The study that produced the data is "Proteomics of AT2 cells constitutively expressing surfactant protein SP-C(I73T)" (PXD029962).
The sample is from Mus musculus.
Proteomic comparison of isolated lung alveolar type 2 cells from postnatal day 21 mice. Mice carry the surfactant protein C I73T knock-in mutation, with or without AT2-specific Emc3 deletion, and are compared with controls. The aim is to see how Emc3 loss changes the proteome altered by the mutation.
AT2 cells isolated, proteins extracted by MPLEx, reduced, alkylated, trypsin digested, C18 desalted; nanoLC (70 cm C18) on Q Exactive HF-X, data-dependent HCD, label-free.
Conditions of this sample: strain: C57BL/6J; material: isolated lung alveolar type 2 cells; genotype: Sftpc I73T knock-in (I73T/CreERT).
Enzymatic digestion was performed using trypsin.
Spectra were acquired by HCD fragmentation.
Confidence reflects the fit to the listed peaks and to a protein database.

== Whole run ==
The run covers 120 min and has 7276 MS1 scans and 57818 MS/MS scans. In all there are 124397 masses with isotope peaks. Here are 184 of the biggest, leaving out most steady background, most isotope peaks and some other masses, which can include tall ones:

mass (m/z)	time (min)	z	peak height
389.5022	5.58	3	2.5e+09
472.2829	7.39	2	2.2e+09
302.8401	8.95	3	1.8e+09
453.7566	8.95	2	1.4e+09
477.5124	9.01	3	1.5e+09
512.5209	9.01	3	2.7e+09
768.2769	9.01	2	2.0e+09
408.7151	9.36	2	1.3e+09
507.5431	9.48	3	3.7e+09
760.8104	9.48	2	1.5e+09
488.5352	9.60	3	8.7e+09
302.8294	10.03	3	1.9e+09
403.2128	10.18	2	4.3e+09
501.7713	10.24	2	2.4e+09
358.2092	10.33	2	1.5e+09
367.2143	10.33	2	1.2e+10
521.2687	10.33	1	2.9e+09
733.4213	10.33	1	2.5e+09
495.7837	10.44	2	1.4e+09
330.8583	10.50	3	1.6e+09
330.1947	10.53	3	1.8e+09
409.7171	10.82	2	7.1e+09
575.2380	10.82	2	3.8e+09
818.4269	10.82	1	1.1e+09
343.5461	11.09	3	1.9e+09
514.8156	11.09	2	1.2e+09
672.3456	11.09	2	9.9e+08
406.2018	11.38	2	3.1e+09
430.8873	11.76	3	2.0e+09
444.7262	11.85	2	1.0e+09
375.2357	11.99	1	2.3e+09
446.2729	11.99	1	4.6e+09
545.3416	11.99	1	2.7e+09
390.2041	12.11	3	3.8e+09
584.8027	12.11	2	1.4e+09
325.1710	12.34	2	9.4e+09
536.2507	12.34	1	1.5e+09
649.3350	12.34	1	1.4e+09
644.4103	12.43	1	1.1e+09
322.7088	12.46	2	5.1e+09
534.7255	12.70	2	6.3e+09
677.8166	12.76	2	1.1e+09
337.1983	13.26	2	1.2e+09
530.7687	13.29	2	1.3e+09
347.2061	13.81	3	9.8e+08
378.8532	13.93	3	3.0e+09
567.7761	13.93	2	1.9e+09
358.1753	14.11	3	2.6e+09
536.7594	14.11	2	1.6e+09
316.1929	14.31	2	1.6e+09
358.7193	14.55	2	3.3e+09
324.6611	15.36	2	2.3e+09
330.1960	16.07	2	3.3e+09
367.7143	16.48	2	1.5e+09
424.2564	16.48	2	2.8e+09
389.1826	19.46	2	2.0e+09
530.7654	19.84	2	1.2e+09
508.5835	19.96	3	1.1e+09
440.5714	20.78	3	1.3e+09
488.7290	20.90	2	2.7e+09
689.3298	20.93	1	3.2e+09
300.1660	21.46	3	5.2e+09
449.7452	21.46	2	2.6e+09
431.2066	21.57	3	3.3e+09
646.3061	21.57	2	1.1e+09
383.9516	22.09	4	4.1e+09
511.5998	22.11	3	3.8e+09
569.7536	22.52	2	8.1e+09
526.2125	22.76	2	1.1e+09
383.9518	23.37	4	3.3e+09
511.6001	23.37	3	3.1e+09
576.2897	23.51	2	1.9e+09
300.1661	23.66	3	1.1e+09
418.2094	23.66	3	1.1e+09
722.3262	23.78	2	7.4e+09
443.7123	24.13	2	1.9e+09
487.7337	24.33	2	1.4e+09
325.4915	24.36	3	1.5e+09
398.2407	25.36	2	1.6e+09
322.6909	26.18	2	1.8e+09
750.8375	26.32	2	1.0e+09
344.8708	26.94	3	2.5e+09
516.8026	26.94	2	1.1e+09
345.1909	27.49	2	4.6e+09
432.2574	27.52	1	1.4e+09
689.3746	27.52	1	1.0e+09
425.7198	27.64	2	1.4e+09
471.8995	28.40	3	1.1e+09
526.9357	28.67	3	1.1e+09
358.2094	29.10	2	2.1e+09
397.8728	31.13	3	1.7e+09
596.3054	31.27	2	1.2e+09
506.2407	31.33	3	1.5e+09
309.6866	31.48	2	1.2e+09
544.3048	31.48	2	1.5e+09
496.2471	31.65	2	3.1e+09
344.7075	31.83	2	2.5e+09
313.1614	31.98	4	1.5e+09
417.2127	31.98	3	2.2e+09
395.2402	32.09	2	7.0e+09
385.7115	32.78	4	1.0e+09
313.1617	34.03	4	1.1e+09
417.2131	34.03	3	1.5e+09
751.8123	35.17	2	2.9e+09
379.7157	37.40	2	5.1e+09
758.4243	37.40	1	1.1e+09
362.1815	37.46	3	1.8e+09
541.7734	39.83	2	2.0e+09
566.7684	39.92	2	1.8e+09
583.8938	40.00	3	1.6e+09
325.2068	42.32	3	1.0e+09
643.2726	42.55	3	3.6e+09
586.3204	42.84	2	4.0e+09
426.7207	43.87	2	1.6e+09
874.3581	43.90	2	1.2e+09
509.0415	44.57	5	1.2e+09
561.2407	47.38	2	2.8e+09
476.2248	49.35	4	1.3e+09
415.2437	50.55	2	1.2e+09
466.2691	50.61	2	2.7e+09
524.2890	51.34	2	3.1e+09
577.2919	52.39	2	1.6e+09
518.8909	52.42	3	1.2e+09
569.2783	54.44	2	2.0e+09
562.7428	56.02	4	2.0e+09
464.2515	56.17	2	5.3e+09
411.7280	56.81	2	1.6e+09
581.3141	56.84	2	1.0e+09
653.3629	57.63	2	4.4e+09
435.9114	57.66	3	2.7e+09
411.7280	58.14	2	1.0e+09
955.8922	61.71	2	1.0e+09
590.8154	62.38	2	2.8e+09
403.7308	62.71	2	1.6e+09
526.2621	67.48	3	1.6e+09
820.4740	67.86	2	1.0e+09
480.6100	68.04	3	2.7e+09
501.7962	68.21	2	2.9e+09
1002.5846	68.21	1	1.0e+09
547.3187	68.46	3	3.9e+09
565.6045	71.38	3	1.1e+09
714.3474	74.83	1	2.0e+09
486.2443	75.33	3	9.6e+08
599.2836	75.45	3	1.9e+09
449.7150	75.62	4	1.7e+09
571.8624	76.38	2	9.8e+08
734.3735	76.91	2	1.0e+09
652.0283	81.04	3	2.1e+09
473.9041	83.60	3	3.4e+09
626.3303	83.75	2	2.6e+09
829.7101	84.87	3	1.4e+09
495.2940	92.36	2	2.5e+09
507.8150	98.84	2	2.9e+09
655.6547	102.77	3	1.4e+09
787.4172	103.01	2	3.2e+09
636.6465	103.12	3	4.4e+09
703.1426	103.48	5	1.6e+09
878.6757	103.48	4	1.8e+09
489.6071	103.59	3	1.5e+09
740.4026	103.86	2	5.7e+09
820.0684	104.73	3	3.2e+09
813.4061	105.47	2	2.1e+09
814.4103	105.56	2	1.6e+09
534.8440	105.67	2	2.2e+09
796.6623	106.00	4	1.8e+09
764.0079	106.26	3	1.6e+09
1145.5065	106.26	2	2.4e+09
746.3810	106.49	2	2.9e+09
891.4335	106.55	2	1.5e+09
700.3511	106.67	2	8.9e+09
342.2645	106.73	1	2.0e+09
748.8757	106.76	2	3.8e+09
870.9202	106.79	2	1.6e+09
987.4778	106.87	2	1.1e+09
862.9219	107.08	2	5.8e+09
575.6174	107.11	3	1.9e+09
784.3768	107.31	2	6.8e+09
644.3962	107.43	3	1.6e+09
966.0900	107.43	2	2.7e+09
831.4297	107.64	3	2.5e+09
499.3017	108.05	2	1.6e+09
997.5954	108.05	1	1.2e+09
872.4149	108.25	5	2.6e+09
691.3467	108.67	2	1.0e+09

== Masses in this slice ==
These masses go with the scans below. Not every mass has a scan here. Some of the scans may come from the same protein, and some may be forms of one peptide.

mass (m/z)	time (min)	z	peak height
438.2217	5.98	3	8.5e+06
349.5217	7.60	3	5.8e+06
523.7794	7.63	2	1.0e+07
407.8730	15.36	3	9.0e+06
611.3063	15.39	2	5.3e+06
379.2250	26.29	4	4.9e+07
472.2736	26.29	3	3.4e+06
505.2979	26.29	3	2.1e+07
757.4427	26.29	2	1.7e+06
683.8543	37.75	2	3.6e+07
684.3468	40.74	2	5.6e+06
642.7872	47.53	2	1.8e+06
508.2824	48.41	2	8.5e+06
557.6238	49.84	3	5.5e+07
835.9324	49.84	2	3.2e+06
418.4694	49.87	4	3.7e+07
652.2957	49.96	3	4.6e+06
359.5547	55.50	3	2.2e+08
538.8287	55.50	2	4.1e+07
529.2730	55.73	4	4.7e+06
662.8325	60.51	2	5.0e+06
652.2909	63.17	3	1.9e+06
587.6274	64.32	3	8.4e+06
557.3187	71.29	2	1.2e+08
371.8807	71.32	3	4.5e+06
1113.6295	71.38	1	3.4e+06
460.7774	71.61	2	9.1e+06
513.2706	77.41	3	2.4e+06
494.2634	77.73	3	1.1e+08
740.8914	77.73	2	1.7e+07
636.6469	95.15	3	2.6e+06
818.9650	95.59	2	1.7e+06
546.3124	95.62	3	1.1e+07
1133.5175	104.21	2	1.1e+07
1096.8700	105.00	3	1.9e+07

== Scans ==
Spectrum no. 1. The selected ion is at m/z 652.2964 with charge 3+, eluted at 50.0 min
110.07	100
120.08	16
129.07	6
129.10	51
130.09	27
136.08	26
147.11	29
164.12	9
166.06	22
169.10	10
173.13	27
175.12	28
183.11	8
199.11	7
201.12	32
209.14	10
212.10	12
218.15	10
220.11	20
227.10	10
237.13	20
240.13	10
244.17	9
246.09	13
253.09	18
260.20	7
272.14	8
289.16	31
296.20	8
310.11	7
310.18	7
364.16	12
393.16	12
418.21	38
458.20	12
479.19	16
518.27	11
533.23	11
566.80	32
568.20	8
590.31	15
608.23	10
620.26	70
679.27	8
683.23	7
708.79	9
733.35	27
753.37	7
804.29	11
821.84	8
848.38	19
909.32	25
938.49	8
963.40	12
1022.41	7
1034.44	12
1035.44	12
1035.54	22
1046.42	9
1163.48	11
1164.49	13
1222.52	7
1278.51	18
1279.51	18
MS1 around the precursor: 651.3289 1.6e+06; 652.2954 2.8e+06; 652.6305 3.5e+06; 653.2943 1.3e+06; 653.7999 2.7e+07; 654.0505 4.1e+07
Fragment annotation: imm. H at 110.07 | a2 at 173.13 | y1 at 175.12 | b2-H2O at 183.11 | internal-PE-CO at 199.11 | b2 at 201.12 | internal-PE at 227.10 | internal-HD at 253.09 | y2-NH3 at 272.14 | y2 at 289.16 | b3-H2O at 296.20 | internal-PEH at 364.16 | y3 at 418.21 | internal-PEHD at 479.19 | y4 at 533.23 | internal-PEHDE at 608.23 | y5 at 620.26 | internal-PEHDEA at 679.27 | y6 at 733.35 | y7 at 848.38 | y8 at 963.40 | y9 at 1034.44 | y9 iso1 at 1035.44 | y10 at 1163.48 | y10 iso1 at 1164.49 | b11 at 1222.52 | y11 at 1278.51 | y11 iso1 at 1279.51
Putative peptide: ISIPEHDEADDISDENR
Assignment confidence: confident
From: CD166 antigen (Alcam, Q61490)

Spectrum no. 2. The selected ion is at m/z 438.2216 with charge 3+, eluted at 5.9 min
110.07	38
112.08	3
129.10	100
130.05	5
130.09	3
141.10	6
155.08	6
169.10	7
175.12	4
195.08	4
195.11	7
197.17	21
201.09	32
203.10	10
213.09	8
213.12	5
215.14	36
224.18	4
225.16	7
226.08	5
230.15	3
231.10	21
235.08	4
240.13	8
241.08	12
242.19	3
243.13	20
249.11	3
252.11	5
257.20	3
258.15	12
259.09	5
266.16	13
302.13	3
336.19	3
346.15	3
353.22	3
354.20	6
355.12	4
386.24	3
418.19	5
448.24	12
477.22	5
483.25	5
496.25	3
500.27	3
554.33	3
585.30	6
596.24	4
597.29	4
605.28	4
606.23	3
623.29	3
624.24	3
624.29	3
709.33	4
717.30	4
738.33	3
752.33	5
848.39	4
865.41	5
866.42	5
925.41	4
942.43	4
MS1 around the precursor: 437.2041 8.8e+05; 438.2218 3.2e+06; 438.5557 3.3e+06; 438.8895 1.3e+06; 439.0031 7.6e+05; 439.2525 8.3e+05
Fragment annotation: imm. H at 110.07 | y2-H2O at 201.09 | b2-H2O at 224.18 | b2-NH3 at 225.16 | b2 at 242.19 | y3-H2O at 302.13 | b3-H2O at 353.22 | b3-NH3 at 354.20 | y4 at 448.24 | b4-NH3 at 483.25 | internal-HKTE at 496.25 | b4 at 500.27 | y5 at 585.30 | b5-NH3 at 597.29 | b7-NH3 at 848.39 | b7 at 865.41 | b7 iso1 at 866.42 | y8 at 942.43
Putative peptide: KLEENNHKTEA
Assignment confidence: confident
From: CD166 antigen (Alcam, Q61490)

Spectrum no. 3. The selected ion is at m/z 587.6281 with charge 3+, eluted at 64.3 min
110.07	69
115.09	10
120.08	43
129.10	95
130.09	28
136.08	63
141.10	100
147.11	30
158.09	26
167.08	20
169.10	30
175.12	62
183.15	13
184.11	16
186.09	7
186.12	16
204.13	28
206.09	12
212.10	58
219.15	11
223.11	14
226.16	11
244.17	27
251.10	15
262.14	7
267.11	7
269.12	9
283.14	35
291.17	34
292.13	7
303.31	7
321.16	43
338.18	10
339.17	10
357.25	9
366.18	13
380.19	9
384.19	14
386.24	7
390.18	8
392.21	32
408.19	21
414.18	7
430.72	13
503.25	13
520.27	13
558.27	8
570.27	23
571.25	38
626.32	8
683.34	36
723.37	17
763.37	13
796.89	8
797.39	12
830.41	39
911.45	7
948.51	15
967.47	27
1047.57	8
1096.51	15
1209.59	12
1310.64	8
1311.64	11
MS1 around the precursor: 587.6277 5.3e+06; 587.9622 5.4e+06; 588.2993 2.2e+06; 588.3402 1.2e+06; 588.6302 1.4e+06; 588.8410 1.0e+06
Fragment annotation: imm. H at 110.07 | imm. F at 120.08 | y1-H2O at 129.10 | y1-NH3 at 130.09 | imm. Y at 136.08 | a2 at 141.10 | y1 at 147.11 | internal-NA-CO at 158.09 | b2 at 169.10 | internal-PN-CO at 184.11 | internal-NA at 186.09 | y2-H2O at 186.12 | y2 at 204.13 | internal-PN at 212.10 | internal-EH at 267.11 | internal-PNA at 283.14 | y3 at 291.17 | internal-YQ at 292.13 | b4 at 380.19 | internal-PNAT at 384.19 | y4 at 392.21 | internal-EHF at 414.18 | y5-NH3 at 503.25 | y5 at 520.27 | internal-PNATLE at 626.32 | y6 at 683.34 | y14²⁺ at 796.89 | y14²⁺ iso1 at 797.39 | y7 at 830.41 | y8 at 967.47 | y9 at 1096.51 | y10 at 1209.59 | y11 at 1310.64 | y11 iso1 at 1311.64
Putative peptide: APPNATLEHFYQTSGK
Assignment confidence: confident
From: Ceramide synthase 2 (Cers2, Q924Z4)

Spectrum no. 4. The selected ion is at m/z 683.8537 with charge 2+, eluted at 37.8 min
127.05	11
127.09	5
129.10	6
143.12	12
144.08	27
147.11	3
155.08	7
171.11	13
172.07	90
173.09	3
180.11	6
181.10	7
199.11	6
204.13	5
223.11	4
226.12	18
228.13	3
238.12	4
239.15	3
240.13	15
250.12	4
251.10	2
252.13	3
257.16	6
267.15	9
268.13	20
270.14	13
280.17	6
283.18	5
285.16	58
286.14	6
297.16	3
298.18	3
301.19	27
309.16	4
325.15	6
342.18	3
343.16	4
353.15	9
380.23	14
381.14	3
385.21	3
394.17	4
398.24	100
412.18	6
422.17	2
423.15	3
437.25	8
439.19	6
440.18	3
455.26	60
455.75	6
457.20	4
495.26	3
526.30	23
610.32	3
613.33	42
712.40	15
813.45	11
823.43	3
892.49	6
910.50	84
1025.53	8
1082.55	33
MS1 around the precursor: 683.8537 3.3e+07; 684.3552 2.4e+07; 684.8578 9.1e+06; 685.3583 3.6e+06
Fragment annotation: internal-GP-CO at 127.09 | y1-H2O at 129.10 | internal-GI-CO at 143.12 | a2 at 144.08 | y1 at 147.11 | internal-GP at 155.08 | internal-GI at 171.11 | b2 at 172.07 | internal-PT-H2O at 181.10 | internal-PT at 199.11 | y2 at 204.13 | internal-AGP at 226.12 | internal-GIG at 228.13 | internal-GPP at 252.13 | a3 at 257.16 | b3-H2O at 267.15 | b3-NH3 at 268.13 | internal-PTV-H2O at 280.17 | y3-H2O at 283.18 | b3 at 285.16 | internal-IGD at 286.14 | internal-PTV at 298.18 | y3 at 301.19 | internal-GPPG at 309.16 | b4-NH3 at 325.15 | b4 at 342.18 | internal-GIGD at 343.16 | y4-H2O at 380.23 | internal-PTVS at 385.21 | y4 at 398.24 | b5-H2O at 439.19 | b5-NH3 at 440.18 | y5 at 455.26 | y10²⁺ at 455.75 | b5 at 457.20 | y6 at 526.30 | y7 at 613.33 | y8 at 712.40 | y9 at 813.45 | y10-H2O at 892.49 | y10 at 910.50 | y11 at 1025.53 | y12 at 1082.55
Putative peptide: NGIGDPTVSAGPPGK
Assignment confidence: confident
From: Chitinase-like protein 4 (Chil4, Q91Z98)

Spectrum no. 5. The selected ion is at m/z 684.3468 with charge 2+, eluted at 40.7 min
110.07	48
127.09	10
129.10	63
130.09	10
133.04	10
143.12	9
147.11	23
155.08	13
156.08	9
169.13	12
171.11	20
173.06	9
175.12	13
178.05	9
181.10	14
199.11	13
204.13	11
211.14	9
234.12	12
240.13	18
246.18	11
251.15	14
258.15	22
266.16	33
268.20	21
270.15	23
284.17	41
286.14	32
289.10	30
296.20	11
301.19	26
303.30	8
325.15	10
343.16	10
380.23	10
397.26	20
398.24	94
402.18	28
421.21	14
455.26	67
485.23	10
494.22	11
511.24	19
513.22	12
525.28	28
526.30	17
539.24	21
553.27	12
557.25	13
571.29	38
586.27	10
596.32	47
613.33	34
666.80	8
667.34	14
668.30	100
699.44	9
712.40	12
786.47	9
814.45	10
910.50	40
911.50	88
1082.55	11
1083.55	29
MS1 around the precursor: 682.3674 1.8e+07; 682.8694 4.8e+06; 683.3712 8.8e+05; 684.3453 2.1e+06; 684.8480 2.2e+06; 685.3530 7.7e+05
Against scan 4, this peptide measures about 0.99 Da heavier. Recurring here: that scan's y3, y4, y5, y6, y7, y8, y10 and y12. Shifted by that mass: scan 4's b2 to 173.06, b3 to 286.14, b4 to 343.16.
Fragment annotation: y1-H2O at 129.10 | y1-NH3 at 130.09 | y1 at 147.11 | b2 at 173.06 | y2 at 204.13 | a3 at 258.15 | b3 at 286.14 | y3 at 301.19 | b4-H2O at 325.15 | b4 at 343.16 | y4-H2O at 380.23 | y4 at 398.24 | y5 at 455.26 | y6 at 526.30 | y7 at 613.33 | y8 at 712.40 | y10 at 910.50 | y12 at 1082.55
Putative peptide: N[+0.9840]GIGDPTVSAGPPGK
Assignment confidence: confident
From: Chitinase-like protein 4 (Chil4, Q91Z98)

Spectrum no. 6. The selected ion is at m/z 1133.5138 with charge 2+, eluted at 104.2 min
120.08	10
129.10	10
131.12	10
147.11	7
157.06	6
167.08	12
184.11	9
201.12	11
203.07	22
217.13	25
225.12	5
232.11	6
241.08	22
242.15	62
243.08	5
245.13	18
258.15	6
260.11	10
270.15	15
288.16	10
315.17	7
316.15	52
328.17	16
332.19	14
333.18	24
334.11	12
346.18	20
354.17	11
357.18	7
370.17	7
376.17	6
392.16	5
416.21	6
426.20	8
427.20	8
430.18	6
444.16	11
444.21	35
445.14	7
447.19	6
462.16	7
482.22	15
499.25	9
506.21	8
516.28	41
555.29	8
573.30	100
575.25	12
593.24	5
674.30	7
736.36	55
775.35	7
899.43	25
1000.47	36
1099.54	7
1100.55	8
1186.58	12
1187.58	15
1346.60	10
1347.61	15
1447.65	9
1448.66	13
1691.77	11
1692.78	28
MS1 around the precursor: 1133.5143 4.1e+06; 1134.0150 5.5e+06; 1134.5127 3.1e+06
Fragment annotation: imm. F at 120.08 | y1-H2O at 129.10 | y1 at 147.11 | internal-VT at 201.12 | b2 at 203.07 | internal-PF-CO at 217.13 | internal-QM-CO at 232.11 | internal-IQ at 242.15 | internal-PF at 245.13 | y2-NH3 at 258.15 | internal-QM at 260.11 | a3 at 288.16 | y3-NH3 at 315.17 | b3 at 316.15 | internal-PFT-H2O at 328.17 | y3 at 332.19 | internal-PFT at 346.18 | internal-DIQ at 357.18 | internal-PSGQ at 370.17 | internal-MPF at 376.17 | a4 at 416.21 | b4-H2O at 426.20 | b4 at 444.21 | y5-NH3 at 499.25 | internal-PFTC[+57.0215] at 506.21 | y5 at 516.28 | y6-H2O at 555.29 | y6 at 573.30 | b5 at 575.25 | internal-PFTC[+57.0215]S at 593.24 | y7 at 736.36 | y8 at 899.43 | y9 at 1000.47 | y10 at 1099.54 | y10 iso1 at 1100.55 | y11 at 1186.58 | y11 iso1 at 1187.58 | y12 at 1346.60 | y12 iso1 at 1347.61 | y13 at 1447.65 | y13 iso1 at 1448.66 | y15 at 1691.77
Putative peptide: SDIQMPFTC[+57.0215]SVTYYGPSGQK
Assignment confidence: confident
From: CD166 antigen (Alcam, Q61490)

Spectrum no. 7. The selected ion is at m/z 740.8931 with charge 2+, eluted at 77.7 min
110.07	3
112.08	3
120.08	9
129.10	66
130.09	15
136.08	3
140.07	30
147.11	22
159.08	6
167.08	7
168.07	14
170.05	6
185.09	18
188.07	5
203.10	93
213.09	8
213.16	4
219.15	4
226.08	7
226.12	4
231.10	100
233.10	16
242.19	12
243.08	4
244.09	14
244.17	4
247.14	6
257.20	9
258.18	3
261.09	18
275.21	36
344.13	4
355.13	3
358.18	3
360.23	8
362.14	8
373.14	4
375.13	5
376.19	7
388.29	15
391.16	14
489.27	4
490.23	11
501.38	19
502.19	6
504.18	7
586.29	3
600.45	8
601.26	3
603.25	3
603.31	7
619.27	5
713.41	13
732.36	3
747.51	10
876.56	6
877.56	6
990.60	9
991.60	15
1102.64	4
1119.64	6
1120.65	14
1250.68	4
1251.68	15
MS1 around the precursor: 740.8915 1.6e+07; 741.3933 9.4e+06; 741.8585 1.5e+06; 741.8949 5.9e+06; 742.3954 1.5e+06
Fragment annotation: imm. F at 120.08 | y1-H2O at 129.10 | y1-NH3 at 130.09 | y1 at 147.11 | a2 at 203.10 | b2-H2O at 213.09 | internal-VL at 213.16 | internal-FV-CO at 219.15 | internal-EN-H2O at 226.08 | b2 at 231.10 | internal-EM-CO at 233.10 | internal-IK at 242.19 | internal-EM-H2O at 243.08 | internal-EN at 244.09 | internal-FV at 247.14 | y2-H2O at 257.20 | y2-NH3 at 258.18 | internal-EM at 261.09 | y2 at 275.21 | b3-H2O at 344.13 | internal-ENE-H2O at 355.13 | internal-EFV-H2O at 358.18 | internal-FVL at 360.23 | b3 at 362.14 | internal-ENE at 373.14 | internal-MEN at 375.13 | internal-EFV at 376.19 | y3 at 388.29 | internal-NEF at 391.16 | internal-EFVL at 489.27 | internal-NEFV at 490.23 | y4 at 501.38 | internal-EMEN at 504.18 | y5 at 600.45 | y6 at 747.51 | y7 at 876.56 | y7 iso1 at 877.56 | y8 at 990.60 | y9 at 1119.64 | y10 at 1250.68
Putative peptide: TEMENEFVLIKK
Assignment confidence: confident
From: Keratin, type II cytoskeletal 8 (Krt8, P11679) (or a close relative)

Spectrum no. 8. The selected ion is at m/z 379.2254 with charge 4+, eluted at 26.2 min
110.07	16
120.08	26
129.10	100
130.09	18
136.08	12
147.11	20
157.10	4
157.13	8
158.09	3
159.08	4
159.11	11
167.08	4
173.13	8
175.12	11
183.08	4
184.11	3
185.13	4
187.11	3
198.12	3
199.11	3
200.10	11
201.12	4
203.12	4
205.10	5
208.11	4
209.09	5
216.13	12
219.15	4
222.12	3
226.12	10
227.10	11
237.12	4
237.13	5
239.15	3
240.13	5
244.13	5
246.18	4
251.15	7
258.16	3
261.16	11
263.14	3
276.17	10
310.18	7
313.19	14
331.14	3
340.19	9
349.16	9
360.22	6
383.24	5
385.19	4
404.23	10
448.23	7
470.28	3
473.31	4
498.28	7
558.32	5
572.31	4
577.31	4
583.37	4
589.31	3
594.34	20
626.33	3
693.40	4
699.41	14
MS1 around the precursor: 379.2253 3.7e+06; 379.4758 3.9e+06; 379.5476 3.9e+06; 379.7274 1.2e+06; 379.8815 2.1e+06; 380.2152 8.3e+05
Fragment annotation: imm. F at 120.08 | y1-H2O at 129.10 | y1-NH3 at 130.09 | y1 at 147.11 | a2 at 219.15 | y2-NH3 at 244.13 | y2 at 261.16 | y3 at 360.22 | y4 at 473.31 | y6 at 699.41
Putative peptide: VFKQPSKPEIVNK
Assignment confidence: probable
From: CD166 antigen (Alcam, Q61490)

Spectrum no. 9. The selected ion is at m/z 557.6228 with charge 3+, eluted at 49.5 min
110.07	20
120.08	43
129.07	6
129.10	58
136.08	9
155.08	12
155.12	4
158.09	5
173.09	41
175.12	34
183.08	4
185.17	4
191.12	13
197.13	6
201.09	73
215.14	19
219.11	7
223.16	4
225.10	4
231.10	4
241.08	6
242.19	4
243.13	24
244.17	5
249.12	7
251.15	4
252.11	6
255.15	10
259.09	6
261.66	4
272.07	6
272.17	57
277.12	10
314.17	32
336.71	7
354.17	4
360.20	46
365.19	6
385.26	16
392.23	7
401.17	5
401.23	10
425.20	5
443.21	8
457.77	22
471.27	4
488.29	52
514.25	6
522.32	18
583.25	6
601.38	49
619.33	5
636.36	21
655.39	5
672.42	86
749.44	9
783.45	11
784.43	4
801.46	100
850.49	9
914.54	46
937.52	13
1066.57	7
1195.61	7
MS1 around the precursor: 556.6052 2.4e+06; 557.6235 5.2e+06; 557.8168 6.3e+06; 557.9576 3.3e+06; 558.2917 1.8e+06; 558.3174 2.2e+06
Fragment annotation: imm. H at 110.07 | imm. F at 120.08 | y1-NH3 at 158.09 | y1 at 175.12 | y2-NH3 at 255.15 | y4²⁺ at 261.66 | y2 at 272.17 | internal-LNH at 365.19 | y3 at 385.26 | y4 at 522.32 | y5-NH3 at 619.33 | y5 at 636.36 | y6 at 749.44 | y7 at 850.49 | y8 at 937.52 | y9 at 1066.57 | y10 at 1195.61
Putative peptide: KAFEEESTLNHIPR
Assignment confidence: confident
From: Chitinase-like protein 4 (Chil4, Q91Z98)

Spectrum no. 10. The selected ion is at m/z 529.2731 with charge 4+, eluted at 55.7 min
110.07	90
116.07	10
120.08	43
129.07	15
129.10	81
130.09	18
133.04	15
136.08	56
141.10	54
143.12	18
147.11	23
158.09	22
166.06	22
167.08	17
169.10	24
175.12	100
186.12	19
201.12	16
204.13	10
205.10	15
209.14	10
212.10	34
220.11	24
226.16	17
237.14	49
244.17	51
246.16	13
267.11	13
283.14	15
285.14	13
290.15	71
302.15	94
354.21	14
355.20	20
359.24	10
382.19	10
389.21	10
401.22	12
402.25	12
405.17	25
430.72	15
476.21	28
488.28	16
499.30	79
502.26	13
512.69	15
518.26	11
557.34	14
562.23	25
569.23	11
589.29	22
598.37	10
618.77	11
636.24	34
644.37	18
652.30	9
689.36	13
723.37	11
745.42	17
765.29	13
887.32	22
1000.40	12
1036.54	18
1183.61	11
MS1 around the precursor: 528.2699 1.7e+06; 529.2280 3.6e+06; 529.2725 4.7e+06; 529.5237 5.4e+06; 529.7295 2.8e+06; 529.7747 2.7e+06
Relative to scan 3, the neutral mass is about 353.20 Da heavier. The peaks in common include scan 3's b2 and y1. Moved by the same mass: that scan's y2 to 557.34 (y5 here), y3 to 644.37 (y6 here), y4 to 745.42 (y7 here), y6 to 1036.54 (y9 here), y7 to 1183.61 (y10 here).
Fragment annotation: imm. H at 110.07 | imm. F at 120.08 | y1-H2O at 129.10 | y1-NH3 at 130.09 | imm. Y at 136.08 | a2 at 141.10 | y1 at 147.11 | b2 at 169.10 | y2-H2O at 226.16 | y2 at 244.17 | internal-PNA at 283.14 | y3-H2O at 354.21 | y3-NH3 at 355.20 | internal-SGKQ at 401.22 | y5 at 557.34 | y6 at 644.37 | y7 at 745.42 | y9 at 1036.54 | y10 at 1183.61
Putative peptide: APPNATLEHFYQTSGKQPK
Assignment confidence: probable
From: Ceramide synthase 2 (Cers2, Q924Z4)

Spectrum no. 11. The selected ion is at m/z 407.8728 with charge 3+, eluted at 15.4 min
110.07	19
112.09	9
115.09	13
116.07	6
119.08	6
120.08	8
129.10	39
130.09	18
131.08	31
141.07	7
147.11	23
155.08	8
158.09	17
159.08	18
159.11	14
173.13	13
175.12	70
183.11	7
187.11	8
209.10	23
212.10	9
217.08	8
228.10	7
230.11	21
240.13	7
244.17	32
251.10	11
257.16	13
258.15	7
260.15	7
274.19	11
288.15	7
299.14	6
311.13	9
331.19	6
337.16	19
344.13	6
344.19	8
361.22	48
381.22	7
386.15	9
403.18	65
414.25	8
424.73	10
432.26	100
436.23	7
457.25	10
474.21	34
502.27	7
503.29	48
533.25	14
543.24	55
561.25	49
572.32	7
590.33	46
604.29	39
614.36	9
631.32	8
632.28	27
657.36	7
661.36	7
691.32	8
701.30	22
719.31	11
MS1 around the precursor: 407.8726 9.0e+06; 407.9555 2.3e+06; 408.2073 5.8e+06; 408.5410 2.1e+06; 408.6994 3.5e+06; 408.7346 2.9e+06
Fragment annotation: imm. R-NH3 at 112.09 | internal-AS-CO at 131.08 | internal-AS-H2O at 141.07 | y1-NH3 at 158.09 | internal-AS at 159.08 | internal-SV-CO at 159.11 | y1 at 175.12 | internal-SV at 187.11 | internal-ASA-H2O at 212.10 | internal-ASA at 230.11 | internal-ASV-H2O at 240.13 | y2-NH3 at 257.16 | internal-ASV at 258.15 | a2 at 260.15 | y2 at 274.19 | b2 at 288.15 | y3-NH3 at 344.19 | y3 at 361.22 | b3-NH3 at 386.15 | b3 at 403.18 | y4-H2O at 414.25 | y4 at 432.26 | b4 at 474.21 | y5 at 503.29 | y11²⁺ at 533.25 | b5-H2O at 543.24 | b5 at 561.25 | y6-H2O at 572.32 | y6 at 590.33 | a6 at 604.29 | b6 at 632.28 | y7 at 661.36 | a7 at 691.32 | b7-H2O at 701.30 | b7 at 719.31
Putative peptide: RMDASASAASVR
Assignment confidence: confident
From: Aflatoxin B1 aldehyde reductase member 2 (Akr7a2, Q8CG76)

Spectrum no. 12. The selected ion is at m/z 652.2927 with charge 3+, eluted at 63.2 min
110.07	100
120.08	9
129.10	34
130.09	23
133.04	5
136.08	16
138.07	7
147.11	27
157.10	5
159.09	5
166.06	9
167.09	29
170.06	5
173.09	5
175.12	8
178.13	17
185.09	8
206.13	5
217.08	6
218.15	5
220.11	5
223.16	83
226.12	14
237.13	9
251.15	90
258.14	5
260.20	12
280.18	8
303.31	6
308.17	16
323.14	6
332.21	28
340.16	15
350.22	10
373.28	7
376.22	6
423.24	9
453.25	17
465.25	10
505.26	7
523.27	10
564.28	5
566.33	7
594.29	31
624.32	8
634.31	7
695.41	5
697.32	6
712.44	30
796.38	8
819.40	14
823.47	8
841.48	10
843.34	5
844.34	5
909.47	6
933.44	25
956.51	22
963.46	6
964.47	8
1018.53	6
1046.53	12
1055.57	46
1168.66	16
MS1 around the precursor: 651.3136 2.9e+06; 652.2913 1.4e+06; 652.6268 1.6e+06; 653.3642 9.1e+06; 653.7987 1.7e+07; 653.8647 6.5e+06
Fragment annotation: y1-H2O at 129.10 | y1-NH3 at 130.09 | imm. C(cam) at 133.04 | y1 at 147.11 | b2 at 173.09 | y2-NH3 at 258.14 | y3 at 376.22 | y4 at 505.26 | y5 at 634.31 | y8 at 963.46 | y8 iso1 at 964.47
Putative peptide: ATDDC[+57.0215]TNTISELEETQK
Assignment confidence: probable
From: Coiled-coil domain-containing protein 40 (Ccdc40, Q8BI79)

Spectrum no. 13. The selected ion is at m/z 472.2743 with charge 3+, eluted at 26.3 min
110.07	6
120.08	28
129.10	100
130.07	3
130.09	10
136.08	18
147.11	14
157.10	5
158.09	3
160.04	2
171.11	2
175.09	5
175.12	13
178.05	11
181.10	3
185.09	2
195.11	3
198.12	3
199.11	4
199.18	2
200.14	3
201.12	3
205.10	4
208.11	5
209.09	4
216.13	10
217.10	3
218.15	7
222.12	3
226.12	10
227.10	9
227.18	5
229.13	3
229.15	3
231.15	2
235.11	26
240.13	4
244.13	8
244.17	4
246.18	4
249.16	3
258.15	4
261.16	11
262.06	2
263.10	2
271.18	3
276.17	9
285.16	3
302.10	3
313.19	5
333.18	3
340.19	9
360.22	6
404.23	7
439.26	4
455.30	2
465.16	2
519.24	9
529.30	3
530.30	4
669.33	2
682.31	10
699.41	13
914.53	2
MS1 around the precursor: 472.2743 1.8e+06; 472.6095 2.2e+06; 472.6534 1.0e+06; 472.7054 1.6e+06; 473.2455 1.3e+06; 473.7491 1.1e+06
Relative to scan 8, the neutral mass is about 99.07 Da lighter. The two peak together, so the shorter may have broken off the longer in the ion source. Shared peaks include that scan's y1, y2, y3 and y6.
Fragment annotation: imm. F at 120.08 | y1-H2O at 129.10 | y1-NH3 at 130.09 | y1 at 147.11 | y2-NH3 at 244.13 | y2 at 261.16 | b2 at 276.17 | internal-PSK at 313.19 | internal-PEI at 340.19 | y3 at 360.22 | b3 at 404.23 | internal-PEIV at 439.26 | y4-H2O at 455.30 | y6 at 699.41 | y8 at 914.53
Putative peptide: FKQPSKPEIVNK
Assignment confidence: confident
From: CD166 antigen (Alcam, Q61490)

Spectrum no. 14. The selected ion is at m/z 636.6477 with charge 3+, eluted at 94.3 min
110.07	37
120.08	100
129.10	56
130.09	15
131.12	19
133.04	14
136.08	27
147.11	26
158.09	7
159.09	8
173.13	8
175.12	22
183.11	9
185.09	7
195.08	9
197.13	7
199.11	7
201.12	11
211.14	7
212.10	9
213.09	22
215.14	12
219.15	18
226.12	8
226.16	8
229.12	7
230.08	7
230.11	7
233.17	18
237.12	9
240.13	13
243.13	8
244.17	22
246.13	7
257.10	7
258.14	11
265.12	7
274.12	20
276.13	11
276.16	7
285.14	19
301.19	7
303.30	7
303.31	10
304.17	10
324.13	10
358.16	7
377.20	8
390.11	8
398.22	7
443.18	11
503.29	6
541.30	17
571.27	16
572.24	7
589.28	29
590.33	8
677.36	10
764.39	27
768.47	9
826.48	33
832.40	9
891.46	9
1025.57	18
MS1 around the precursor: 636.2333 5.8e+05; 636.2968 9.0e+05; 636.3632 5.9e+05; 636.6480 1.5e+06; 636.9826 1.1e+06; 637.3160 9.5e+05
Fragment annotation: imm. H at 110.07 | imm. F at 120.08 | y1-NH3 at 158.09 | y1 at 175.12 | internal-SAA-H2O at 212.10 | internal-SAA at 230.11 | b2 at 285.14 | b3 at 398.22 | y5 at 503.29 | y6 at 590.33 | y7 at 677.36 | y8 at 764.39
Putative peptide: FHLQDFDQLSSSSAAVR
Assignment confidence: probable
Other possibilities: LFTFHADIC[+57.0215]TLPDTEK, unlikely
Another sequence also explains some of the peaks.
From: Transmembrane protein 17 (Tmem17, Q8K0U3)

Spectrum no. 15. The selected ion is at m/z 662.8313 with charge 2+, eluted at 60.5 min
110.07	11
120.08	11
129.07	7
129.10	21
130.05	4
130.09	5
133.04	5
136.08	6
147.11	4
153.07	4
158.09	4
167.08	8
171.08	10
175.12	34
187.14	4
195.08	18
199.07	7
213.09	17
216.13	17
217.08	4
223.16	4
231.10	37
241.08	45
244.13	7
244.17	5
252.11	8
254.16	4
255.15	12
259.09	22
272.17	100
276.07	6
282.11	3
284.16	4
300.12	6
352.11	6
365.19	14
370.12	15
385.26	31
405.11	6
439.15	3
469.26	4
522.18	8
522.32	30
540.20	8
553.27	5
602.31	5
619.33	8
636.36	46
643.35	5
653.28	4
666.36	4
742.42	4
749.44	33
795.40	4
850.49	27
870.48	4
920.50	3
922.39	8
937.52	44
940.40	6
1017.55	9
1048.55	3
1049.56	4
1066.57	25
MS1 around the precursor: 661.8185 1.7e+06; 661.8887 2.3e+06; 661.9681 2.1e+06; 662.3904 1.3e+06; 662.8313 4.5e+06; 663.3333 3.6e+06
Relative to scan 9, the neutral mass is about 346.20 Da lighter. The peaks in common include that scan's y2, y3, y4, y5, y6, y7, y8 and y9.
Fragment annotation: imm. H at 110.07 | y1-NH3 at 158.09 | y1 at 175.12 | internal-ES-H2O at 199.07 | internal-ES at 217.08 | a2 at 231.10 | b2-H2O at 241.08 | internal-NH at 252.11 | y2-H2O at 254.16 | y2-NH3 at 255.15 | b2 at 259.09 | y2 at 272.17 | internal-LNH at 365.19 | b3-H2O at 370.12 | y3 at 385.26 | y8²⁺ at 469.26 | y4 at 522.32 | y5-NH3 at 619.33 | y5 at 636.36 | y6 at 749.44 | y7 at 850.49 | y8-NH3 at 920.50 | b8-H2O at 922.39 | y8 at 937.52 | b8 at 940.40 | y9-H2O at 1048.55 | y9-H2O iso1 at 1049.56 | y9 at 1066.57
Putative peptide: EEESTLNHIPR
Assignment confidence: confident
From: Chitinase-like protein 4 (Chil4, Q91Z98)

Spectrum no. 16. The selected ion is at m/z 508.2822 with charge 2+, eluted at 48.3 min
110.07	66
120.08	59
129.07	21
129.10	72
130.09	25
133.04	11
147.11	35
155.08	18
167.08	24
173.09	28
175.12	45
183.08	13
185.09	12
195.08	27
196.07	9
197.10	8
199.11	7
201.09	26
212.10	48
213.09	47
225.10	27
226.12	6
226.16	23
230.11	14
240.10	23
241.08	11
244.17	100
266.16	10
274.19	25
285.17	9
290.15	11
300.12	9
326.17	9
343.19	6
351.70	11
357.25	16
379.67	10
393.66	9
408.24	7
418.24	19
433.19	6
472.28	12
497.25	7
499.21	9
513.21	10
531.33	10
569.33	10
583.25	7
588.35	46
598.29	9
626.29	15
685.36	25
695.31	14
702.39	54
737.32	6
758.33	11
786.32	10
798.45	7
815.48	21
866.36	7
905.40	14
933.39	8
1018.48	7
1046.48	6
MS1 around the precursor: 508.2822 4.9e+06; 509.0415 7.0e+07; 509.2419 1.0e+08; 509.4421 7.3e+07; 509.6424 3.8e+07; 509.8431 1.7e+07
Fragment annotation: a2 at 173.09 | y1 at 175.12 | b2-H2O at 183.08 | b2 at 201.09 | y2 at 290.15 | y6-NH3²⁺ at 343.19 | y6²⁺ at 351.70 | y7²⁺ at 408.24 | y3 at 418.24 | y4 at 531.33 | y5 at 588.35 | y6-NH3 at 685.36 | y6 at 702.39 | y7-NH3 at 798.45 | y7 at 815.48
Putative peptide: EALNGLKDR
Assignment confidence: confident
From: Chitinase-like protein 4 (Chil4, Q91Z98)

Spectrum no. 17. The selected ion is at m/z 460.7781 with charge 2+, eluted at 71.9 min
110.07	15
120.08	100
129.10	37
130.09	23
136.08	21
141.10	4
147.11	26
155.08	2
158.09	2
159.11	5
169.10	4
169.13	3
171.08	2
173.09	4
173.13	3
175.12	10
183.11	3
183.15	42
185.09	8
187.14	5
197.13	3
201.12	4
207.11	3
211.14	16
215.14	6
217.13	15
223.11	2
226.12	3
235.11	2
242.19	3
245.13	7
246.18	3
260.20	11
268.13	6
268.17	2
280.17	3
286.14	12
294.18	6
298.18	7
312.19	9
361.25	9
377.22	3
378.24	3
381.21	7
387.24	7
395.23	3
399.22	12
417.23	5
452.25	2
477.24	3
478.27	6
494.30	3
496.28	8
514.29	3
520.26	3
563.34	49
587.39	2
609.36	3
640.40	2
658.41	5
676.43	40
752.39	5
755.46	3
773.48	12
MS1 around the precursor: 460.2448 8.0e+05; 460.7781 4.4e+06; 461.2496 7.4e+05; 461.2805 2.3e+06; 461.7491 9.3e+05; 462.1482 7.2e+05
Fragment annotation: imm. F at 120.08 | y1-H2O at 129.10 | y1-NH3 at 130.09 | y1 at 147.11 | internal-PL-CO at 183.15 | internal-LT-CO at 187.14 | internal-LT-H2O at 197.13 | internal-PL at 211.14 | internal-LT at 215.14 | a2 at 217.13 | y2-H2O at 242.19 | b2 at 245.13 | y2 at 260.20 | internal-PLT-H2O at 294.18 | internal-PLT at 312.19 | y3 at 361.25 | y7-H2O²⁺ at 378.24 | y7²⁺ at 387.24 | internal-LTTT at 417.23 | internal-PLTTT at 514.29 | y5 at 563.34 | y6-H2O at 658.41 | y6 at 676.43 | y7-H2O at 755.46 | y7 at 773.48
Putative peptide: FPLTTTLK
Assignment confidence: confident
From: Chitinase-like protein 4 (Chil4, Q91Z98)

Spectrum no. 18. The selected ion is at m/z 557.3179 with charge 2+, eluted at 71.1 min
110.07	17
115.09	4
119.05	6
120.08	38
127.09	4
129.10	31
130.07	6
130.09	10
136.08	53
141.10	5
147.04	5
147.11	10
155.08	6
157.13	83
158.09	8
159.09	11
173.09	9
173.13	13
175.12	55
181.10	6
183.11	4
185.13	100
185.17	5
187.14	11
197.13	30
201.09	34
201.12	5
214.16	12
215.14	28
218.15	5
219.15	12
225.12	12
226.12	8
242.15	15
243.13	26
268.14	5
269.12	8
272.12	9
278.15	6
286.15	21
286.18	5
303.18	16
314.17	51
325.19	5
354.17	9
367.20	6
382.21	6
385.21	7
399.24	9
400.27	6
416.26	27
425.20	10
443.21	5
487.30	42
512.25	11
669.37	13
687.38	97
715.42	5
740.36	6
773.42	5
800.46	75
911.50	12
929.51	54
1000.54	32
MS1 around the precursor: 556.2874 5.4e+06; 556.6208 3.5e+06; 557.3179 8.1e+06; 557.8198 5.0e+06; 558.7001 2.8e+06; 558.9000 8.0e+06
Fragment annotation: a2 at 157.13 | y1-NH3 at 158.09 | internal-AE-CO at 173.09 | y1 at 175.12 | b2 at 185.13 | internal-AE at 201.09 | internal-LQ-CO at 214.16 | internal-EL-CO at 215.14 | internal-EL-H2O at 225.12 | internal-LQ at 242.15 | internal-EL at 243.13 | internal-EAA at 272.12 | y2-NH3 at 286.15 | a3 at 286.18 | y2 at 303.18 | b3 at 314.17 | internal-LEAA at 385.21 | y3-NH3 at 399.24 | y3 at 416.26 | internal-AELE at 443.21 | y4 at 487.30 | y6-H2O at 669.37 | y6 at 687.38 | y7 at 800.46 | y8-H2O at 911.50 | y8 at 929.51 | y9 at 1000.54
Putative peptide: LAELEAALQR
Assignment confidence: confident
From: Keratin, type II cytoskeletal 8 (Krt8, P11679) (or a close relative)

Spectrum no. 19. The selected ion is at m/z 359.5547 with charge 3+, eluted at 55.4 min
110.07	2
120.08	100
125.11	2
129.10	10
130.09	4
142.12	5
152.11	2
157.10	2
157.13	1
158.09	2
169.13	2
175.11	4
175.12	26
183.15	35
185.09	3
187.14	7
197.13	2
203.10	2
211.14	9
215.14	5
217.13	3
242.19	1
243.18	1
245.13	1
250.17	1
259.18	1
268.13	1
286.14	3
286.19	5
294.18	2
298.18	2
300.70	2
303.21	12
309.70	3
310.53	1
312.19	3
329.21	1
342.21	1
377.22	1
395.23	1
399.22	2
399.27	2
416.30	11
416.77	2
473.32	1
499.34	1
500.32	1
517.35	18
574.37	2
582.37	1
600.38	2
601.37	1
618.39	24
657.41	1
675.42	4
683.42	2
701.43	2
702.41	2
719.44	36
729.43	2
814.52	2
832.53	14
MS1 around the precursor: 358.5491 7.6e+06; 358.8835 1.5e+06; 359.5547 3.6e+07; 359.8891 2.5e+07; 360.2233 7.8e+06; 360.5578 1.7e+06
Compared with scan 17, this peptide measures about 156.10 Da heavier. Recurring here: that scan's b2. Moved by the same mass: scan 17's y1 to 303.21 (y2 here), y2 to 416.30 (y3 here), y3 to 517.35 (y4 here), y5 to 719.44 (y6 here), y6 to 832.53 (y7 here).
Fragment annotation: imm. F at 120.08 | y1-NH3 at 158.09 | internal-TT-CO at 175.11 | y1 at 175.12 | internal-PL-CO at 183.15 | internal-TT-H2O at 185.09 | internal-LT-CO at 187.14 | internal-LT-H2O at 197.13 | internal-TT at 203.10 | internal-PL at 211.14 | internal-LT at 215.14 | a2 at 217.13 | internal-LK at 242.19 | b2 at 245.13 | y4-H2O²⁺ at 250.17 | y4²⁺ at 259.18 | y2-NH3 at 286.19 | internal-PLT-H2O at 294.18 | y5-H2O²⁺ at 300.70 | y2 at 303.21 | y5²⁺ at 309.70 | y8³⁺ at 310.53 | internal-PLT at 312.19 | y3-NH3 at 399.27 | y3 at 416.30 | y7²⁺ at 416.77 | y4-H2O at 499.34 | y4-NH3 at 500.32 | y4 at 517.35 | y5-H2O at 600.38 | y5-NH3 at 601.37 | y5 at 618.39 | y6-H2O at 701.43 | y6-NH3 at 702.41 | y6 at 719.44 | y7-H2O at 814.52 | y7 at 832.53
Putative peptide: FPLTTTLKR
Assignment confidence: confident
From: Chitinase-like protein 4 (Chil4, Q91Z98)

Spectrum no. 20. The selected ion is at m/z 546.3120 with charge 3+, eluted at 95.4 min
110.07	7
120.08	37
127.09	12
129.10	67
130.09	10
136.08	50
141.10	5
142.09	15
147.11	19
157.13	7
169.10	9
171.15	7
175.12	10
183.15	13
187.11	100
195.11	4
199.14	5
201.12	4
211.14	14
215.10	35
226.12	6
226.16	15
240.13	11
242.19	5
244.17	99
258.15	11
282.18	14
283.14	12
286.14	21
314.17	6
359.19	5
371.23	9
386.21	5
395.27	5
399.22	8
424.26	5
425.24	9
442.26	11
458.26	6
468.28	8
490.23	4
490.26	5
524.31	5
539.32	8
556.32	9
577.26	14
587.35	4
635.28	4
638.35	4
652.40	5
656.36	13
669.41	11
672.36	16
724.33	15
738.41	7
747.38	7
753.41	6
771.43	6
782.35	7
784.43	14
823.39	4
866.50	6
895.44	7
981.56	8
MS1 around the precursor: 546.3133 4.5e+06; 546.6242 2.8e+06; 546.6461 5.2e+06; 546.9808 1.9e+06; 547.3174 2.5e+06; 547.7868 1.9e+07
Fragment annotation: y1-H2O at 129.10 | y1-NH3 at 130.09 | y1 at 147.11 | internal-VV-CO at 171.15 | internal-PL-CO at 183.15 | a2 at 187.11 | internal-VV at 199.14 | internal-PL at 211.14 | b2 at 215.10 | y2-H2O at 226.16 | internal-IK at 242.19 | y2 at 244.17 | a3 at 258.15 | b3 at 286.14 | internal-VDV at 314.17 | y3 at 359.19 | a4 at 371.23 | y7²⁺ at 386.21 | b4 at 399.22 | b8-NH3²⁺ at 425.24 | internal-AIKE at 442.26 | y4 at 458.26 | internal-IKEP at 468.28 | internal-PLVDV at 524.31 | y5-H2O at 539.32 | b6-H2O at 638.35 | b6 at 656.36 | y6 at 672.36 | b7 at 753.41 | y7 at 771.43 | b8 at 866.50 | y9 at 981.56
Putative peptide: DVAIKEPLVDVVDPK
Assignment confidence: confident
From: Protein arginine N-methyltransferase 1 (Prmt1, Q9JIF0)

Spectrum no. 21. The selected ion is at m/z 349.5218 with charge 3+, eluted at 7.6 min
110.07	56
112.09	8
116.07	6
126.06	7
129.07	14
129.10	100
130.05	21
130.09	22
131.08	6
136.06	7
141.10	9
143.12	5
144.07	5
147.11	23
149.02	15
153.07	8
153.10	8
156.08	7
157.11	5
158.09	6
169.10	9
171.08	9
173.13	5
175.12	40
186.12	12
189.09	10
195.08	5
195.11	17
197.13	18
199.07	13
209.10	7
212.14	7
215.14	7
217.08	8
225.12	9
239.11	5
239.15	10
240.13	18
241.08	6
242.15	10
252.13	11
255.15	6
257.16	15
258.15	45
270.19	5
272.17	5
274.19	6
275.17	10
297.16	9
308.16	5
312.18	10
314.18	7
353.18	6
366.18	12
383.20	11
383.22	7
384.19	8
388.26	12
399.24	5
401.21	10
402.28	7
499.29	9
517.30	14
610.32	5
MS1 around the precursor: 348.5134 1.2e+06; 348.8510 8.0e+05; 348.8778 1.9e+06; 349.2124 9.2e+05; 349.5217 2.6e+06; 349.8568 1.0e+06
Fragment annotation: y1-H2O at 129.10 | y1-NH3 at 130.09 | y1 at 147.11 | b2-NH3 at 169.10 | b2 at 186.12 | y2-H2O at 257.16 | y2-NH3 at 258.15 | y2 at 275.17 | b3-NH3 at 297.16 | b3 at 314.18 | b4-H2O at 383.20 | b4-NH3 at 384.19 | y3 at 388.26 | b4 at 401.21 | y4-H2O at 499.29 | y4 at 517.30
Putative peptide: KGQSEEIQK
Assignment confidence: confident
From: Large ribosomal subunit protein eL24 (Rpl24, Q8BP67)

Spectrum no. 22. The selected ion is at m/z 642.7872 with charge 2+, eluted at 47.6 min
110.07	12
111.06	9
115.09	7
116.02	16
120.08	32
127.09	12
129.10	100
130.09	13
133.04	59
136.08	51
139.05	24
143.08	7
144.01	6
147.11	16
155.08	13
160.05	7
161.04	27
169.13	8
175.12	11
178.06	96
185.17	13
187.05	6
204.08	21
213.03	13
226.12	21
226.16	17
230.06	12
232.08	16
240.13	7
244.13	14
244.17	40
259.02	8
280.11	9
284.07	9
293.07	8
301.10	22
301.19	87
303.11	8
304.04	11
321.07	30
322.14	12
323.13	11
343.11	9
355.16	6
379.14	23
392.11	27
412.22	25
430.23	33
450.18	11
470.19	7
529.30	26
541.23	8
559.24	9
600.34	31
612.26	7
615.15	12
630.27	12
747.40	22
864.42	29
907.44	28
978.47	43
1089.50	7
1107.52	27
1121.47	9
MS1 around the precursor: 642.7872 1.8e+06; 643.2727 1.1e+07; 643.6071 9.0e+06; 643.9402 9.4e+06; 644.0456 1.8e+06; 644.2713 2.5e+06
Fragment annotation: imm. F at 120.08 | y1-H2O at 129.10 | y1-NH3 at 130.09 | imm. C(cam) at 133.04 | y1 at 147.11 | a2 at 185.17
Putative peptide: VLTADFC[+57.0215]NGC[+57.0215]K
Assignment confidence: possible
From: Uncharacterized aarF domain-containing protein kinase 5 (Adck5, Q80V03), if the peptide is right
Likely co-fragmented peptide: C[+57.0215]C[+57.0215]AADDKEAC[+57.0215]FAVEGPK (3+), giving y2 at 244.17 | y3 at 301.19 | b2 at 321.07 | b3 at 392.11 | y4 at 430.23 | y5 at 529.30 | y6 at 600.34 | y7 at 747.40 | y8 at 907.44 | y9 at 978.47 | y10 at 1107.52

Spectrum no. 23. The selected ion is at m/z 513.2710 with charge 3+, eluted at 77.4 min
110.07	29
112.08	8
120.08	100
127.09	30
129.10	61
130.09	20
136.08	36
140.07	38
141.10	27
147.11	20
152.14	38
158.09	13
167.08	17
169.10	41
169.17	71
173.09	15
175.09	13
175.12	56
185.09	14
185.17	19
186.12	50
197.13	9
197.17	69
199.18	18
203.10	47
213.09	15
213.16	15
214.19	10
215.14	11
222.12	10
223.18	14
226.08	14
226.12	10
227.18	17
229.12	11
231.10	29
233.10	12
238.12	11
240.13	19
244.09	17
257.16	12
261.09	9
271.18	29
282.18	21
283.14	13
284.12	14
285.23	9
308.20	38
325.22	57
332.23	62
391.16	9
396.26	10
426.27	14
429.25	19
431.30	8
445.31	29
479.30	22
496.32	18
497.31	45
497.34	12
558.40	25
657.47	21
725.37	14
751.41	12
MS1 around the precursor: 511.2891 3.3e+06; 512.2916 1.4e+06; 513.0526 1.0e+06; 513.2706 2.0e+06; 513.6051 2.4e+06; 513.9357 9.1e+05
Compared with scan 7, this peptide measures about 57.02 Da heavier. Recurring here: that scan's b2 and y1. Shifted by that mass: that scan's y2 to 332.23, y3 to 445.31, y4 to 558.40, y5 to 657.47.
Fragment annotation: imm. F at 120.08 | y1-H2O at 129.10 | y1-NH3 at 130.09 | y1 at 147.11 | a2 at 203.10 | b2-H2O at 213.09 | b2 at 231.10 | y2 at 332.23 | internal-NEF at 391.16 | y3 at 445.31 | y4 at 558.40 | y5 at 657.47
Putative peptide: TEMENEFVLIK[+57.0215]K
Assignment confidence: probable
From: Keratin, type II cytoskeletal 8 (Krt8, P11679) (or a close relative)

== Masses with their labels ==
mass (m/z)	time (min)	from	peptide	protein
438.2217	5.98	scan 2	KLEENNHKTEA	Alcam
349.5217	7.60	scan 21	KGQSEEIQK	Rpl24
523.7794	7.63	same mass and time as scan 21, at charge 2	KGQSEEIQK	Rpl24
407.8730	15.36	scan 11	RMDASASAASVR	Akr7a2
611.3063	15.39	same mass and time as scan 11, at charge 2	RMDASASAASVR	Akr7a2
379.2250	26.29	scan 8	VFKQPSKPEIVNK	Alcam
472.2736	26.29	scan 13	FKQPSKPEIVNK	Alcam
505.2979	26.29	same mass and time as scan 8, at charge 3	VFKQPSKPEIVNK	Alcam
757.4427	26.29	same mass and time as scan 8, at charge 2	VFKQPSKPEIVNK	Alcam
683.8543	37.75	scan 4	NGIGDPTVSAGPPGK	Chil4
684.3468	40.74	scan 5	N[+0.9840]GIGDPTVSAGPPGK	Chil4
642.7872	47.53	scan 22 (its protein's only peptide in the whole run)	VLTADFC[+57.0215]NGC[+57.0215]K (uncertain)	Adck5, if the peptide is right (rests on one peptide)
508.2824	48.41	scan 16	EALNGLKDR	Chil4
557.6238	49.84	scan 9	KAFEEESTLNHIPR	Chil4
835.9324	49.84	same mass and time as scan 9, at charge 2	KAFEEESTLNHIPR	Chil4
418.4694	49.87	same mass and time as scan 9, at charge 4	KAFEEESTLNHIPR	Chil4
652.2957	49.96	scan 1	ISIPEHDEADDISDENR	Alcam
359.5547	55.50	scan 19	FPLTTTLKR	Chil4
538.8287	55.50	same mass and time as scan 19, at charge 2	FPLTTTLKR	Chil4
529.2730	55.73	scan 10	APPNATLEHFYQTSGKQPK	Cers2
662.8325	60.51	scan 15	EEESTLNHIPR	Chil4
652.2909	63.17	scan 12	ATDDC[+57.0215]TNTISELEETQK	Ccdc40
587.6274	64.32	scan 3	APPNATLEHFYQTSGK	Cers2
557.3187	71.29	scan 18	LAELEAALQR	Krt8 (or a close relative)
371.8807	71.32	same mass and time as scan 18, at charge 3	LAELEAALQR	Krt8 (or a close relative)
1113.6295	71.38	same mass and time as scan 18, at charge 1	LAELEAALQR	Krt8 (or a close relative)
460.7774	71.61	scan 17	FPLTTTLK	Chil4
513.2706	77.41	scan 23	TEMENEFVLIK[+57.0215]K	Krt8 (or a close relative)
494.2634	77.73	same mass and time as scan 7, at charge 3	TEMENEFVLIKK	Krt8 (or a close relative)
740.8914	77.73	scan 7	TEMENEFVLIKK	Krt8 (or a close relative)
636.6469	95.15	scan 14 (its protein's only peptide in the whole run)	FHLQDFDQLSSSSAAVR	Tmem17 (rests on one peptide)
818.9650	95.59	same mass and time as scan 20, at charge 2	DVAIKEPLVDVVDPK	Prmt1
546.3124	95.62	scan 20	DVAIKEPLVDVVDPK	Prmt1
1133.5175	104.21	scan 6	SDIQMPFTC[+57.0215]SVTYYGPSGQK	Alcam
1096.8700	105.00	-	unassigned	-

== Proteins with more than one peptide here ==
- Scans 1, 2, 6, 8 and 13: 5 peptides of CD166 antigen (Alcam, Q61490). These scans cover residues 130-142, 212-231, 503-519 and 573-583 of its 583 residues.
- Scans 3 and 10: 2 peptides of Ceramide synthase 2 (Cers2, Q924Z4). These scans cover residues 78-96 of its 380 residues.
- Scans 4, 5, 9, 15, 16, 17 and 19: 6 peptides of Chitinase-like protein 4 (Chil4, Q91Z98). These scans cover residues 78-86, 164-177, 279-293 and 377-385 of its 402 residues.
- Scans 7, 18 and 23: 2 peptides of Keratin, type II cytoskeletal 8 (Krt8, P11679). These scans cover residues 193-204 and 359-368 of its 490 residues.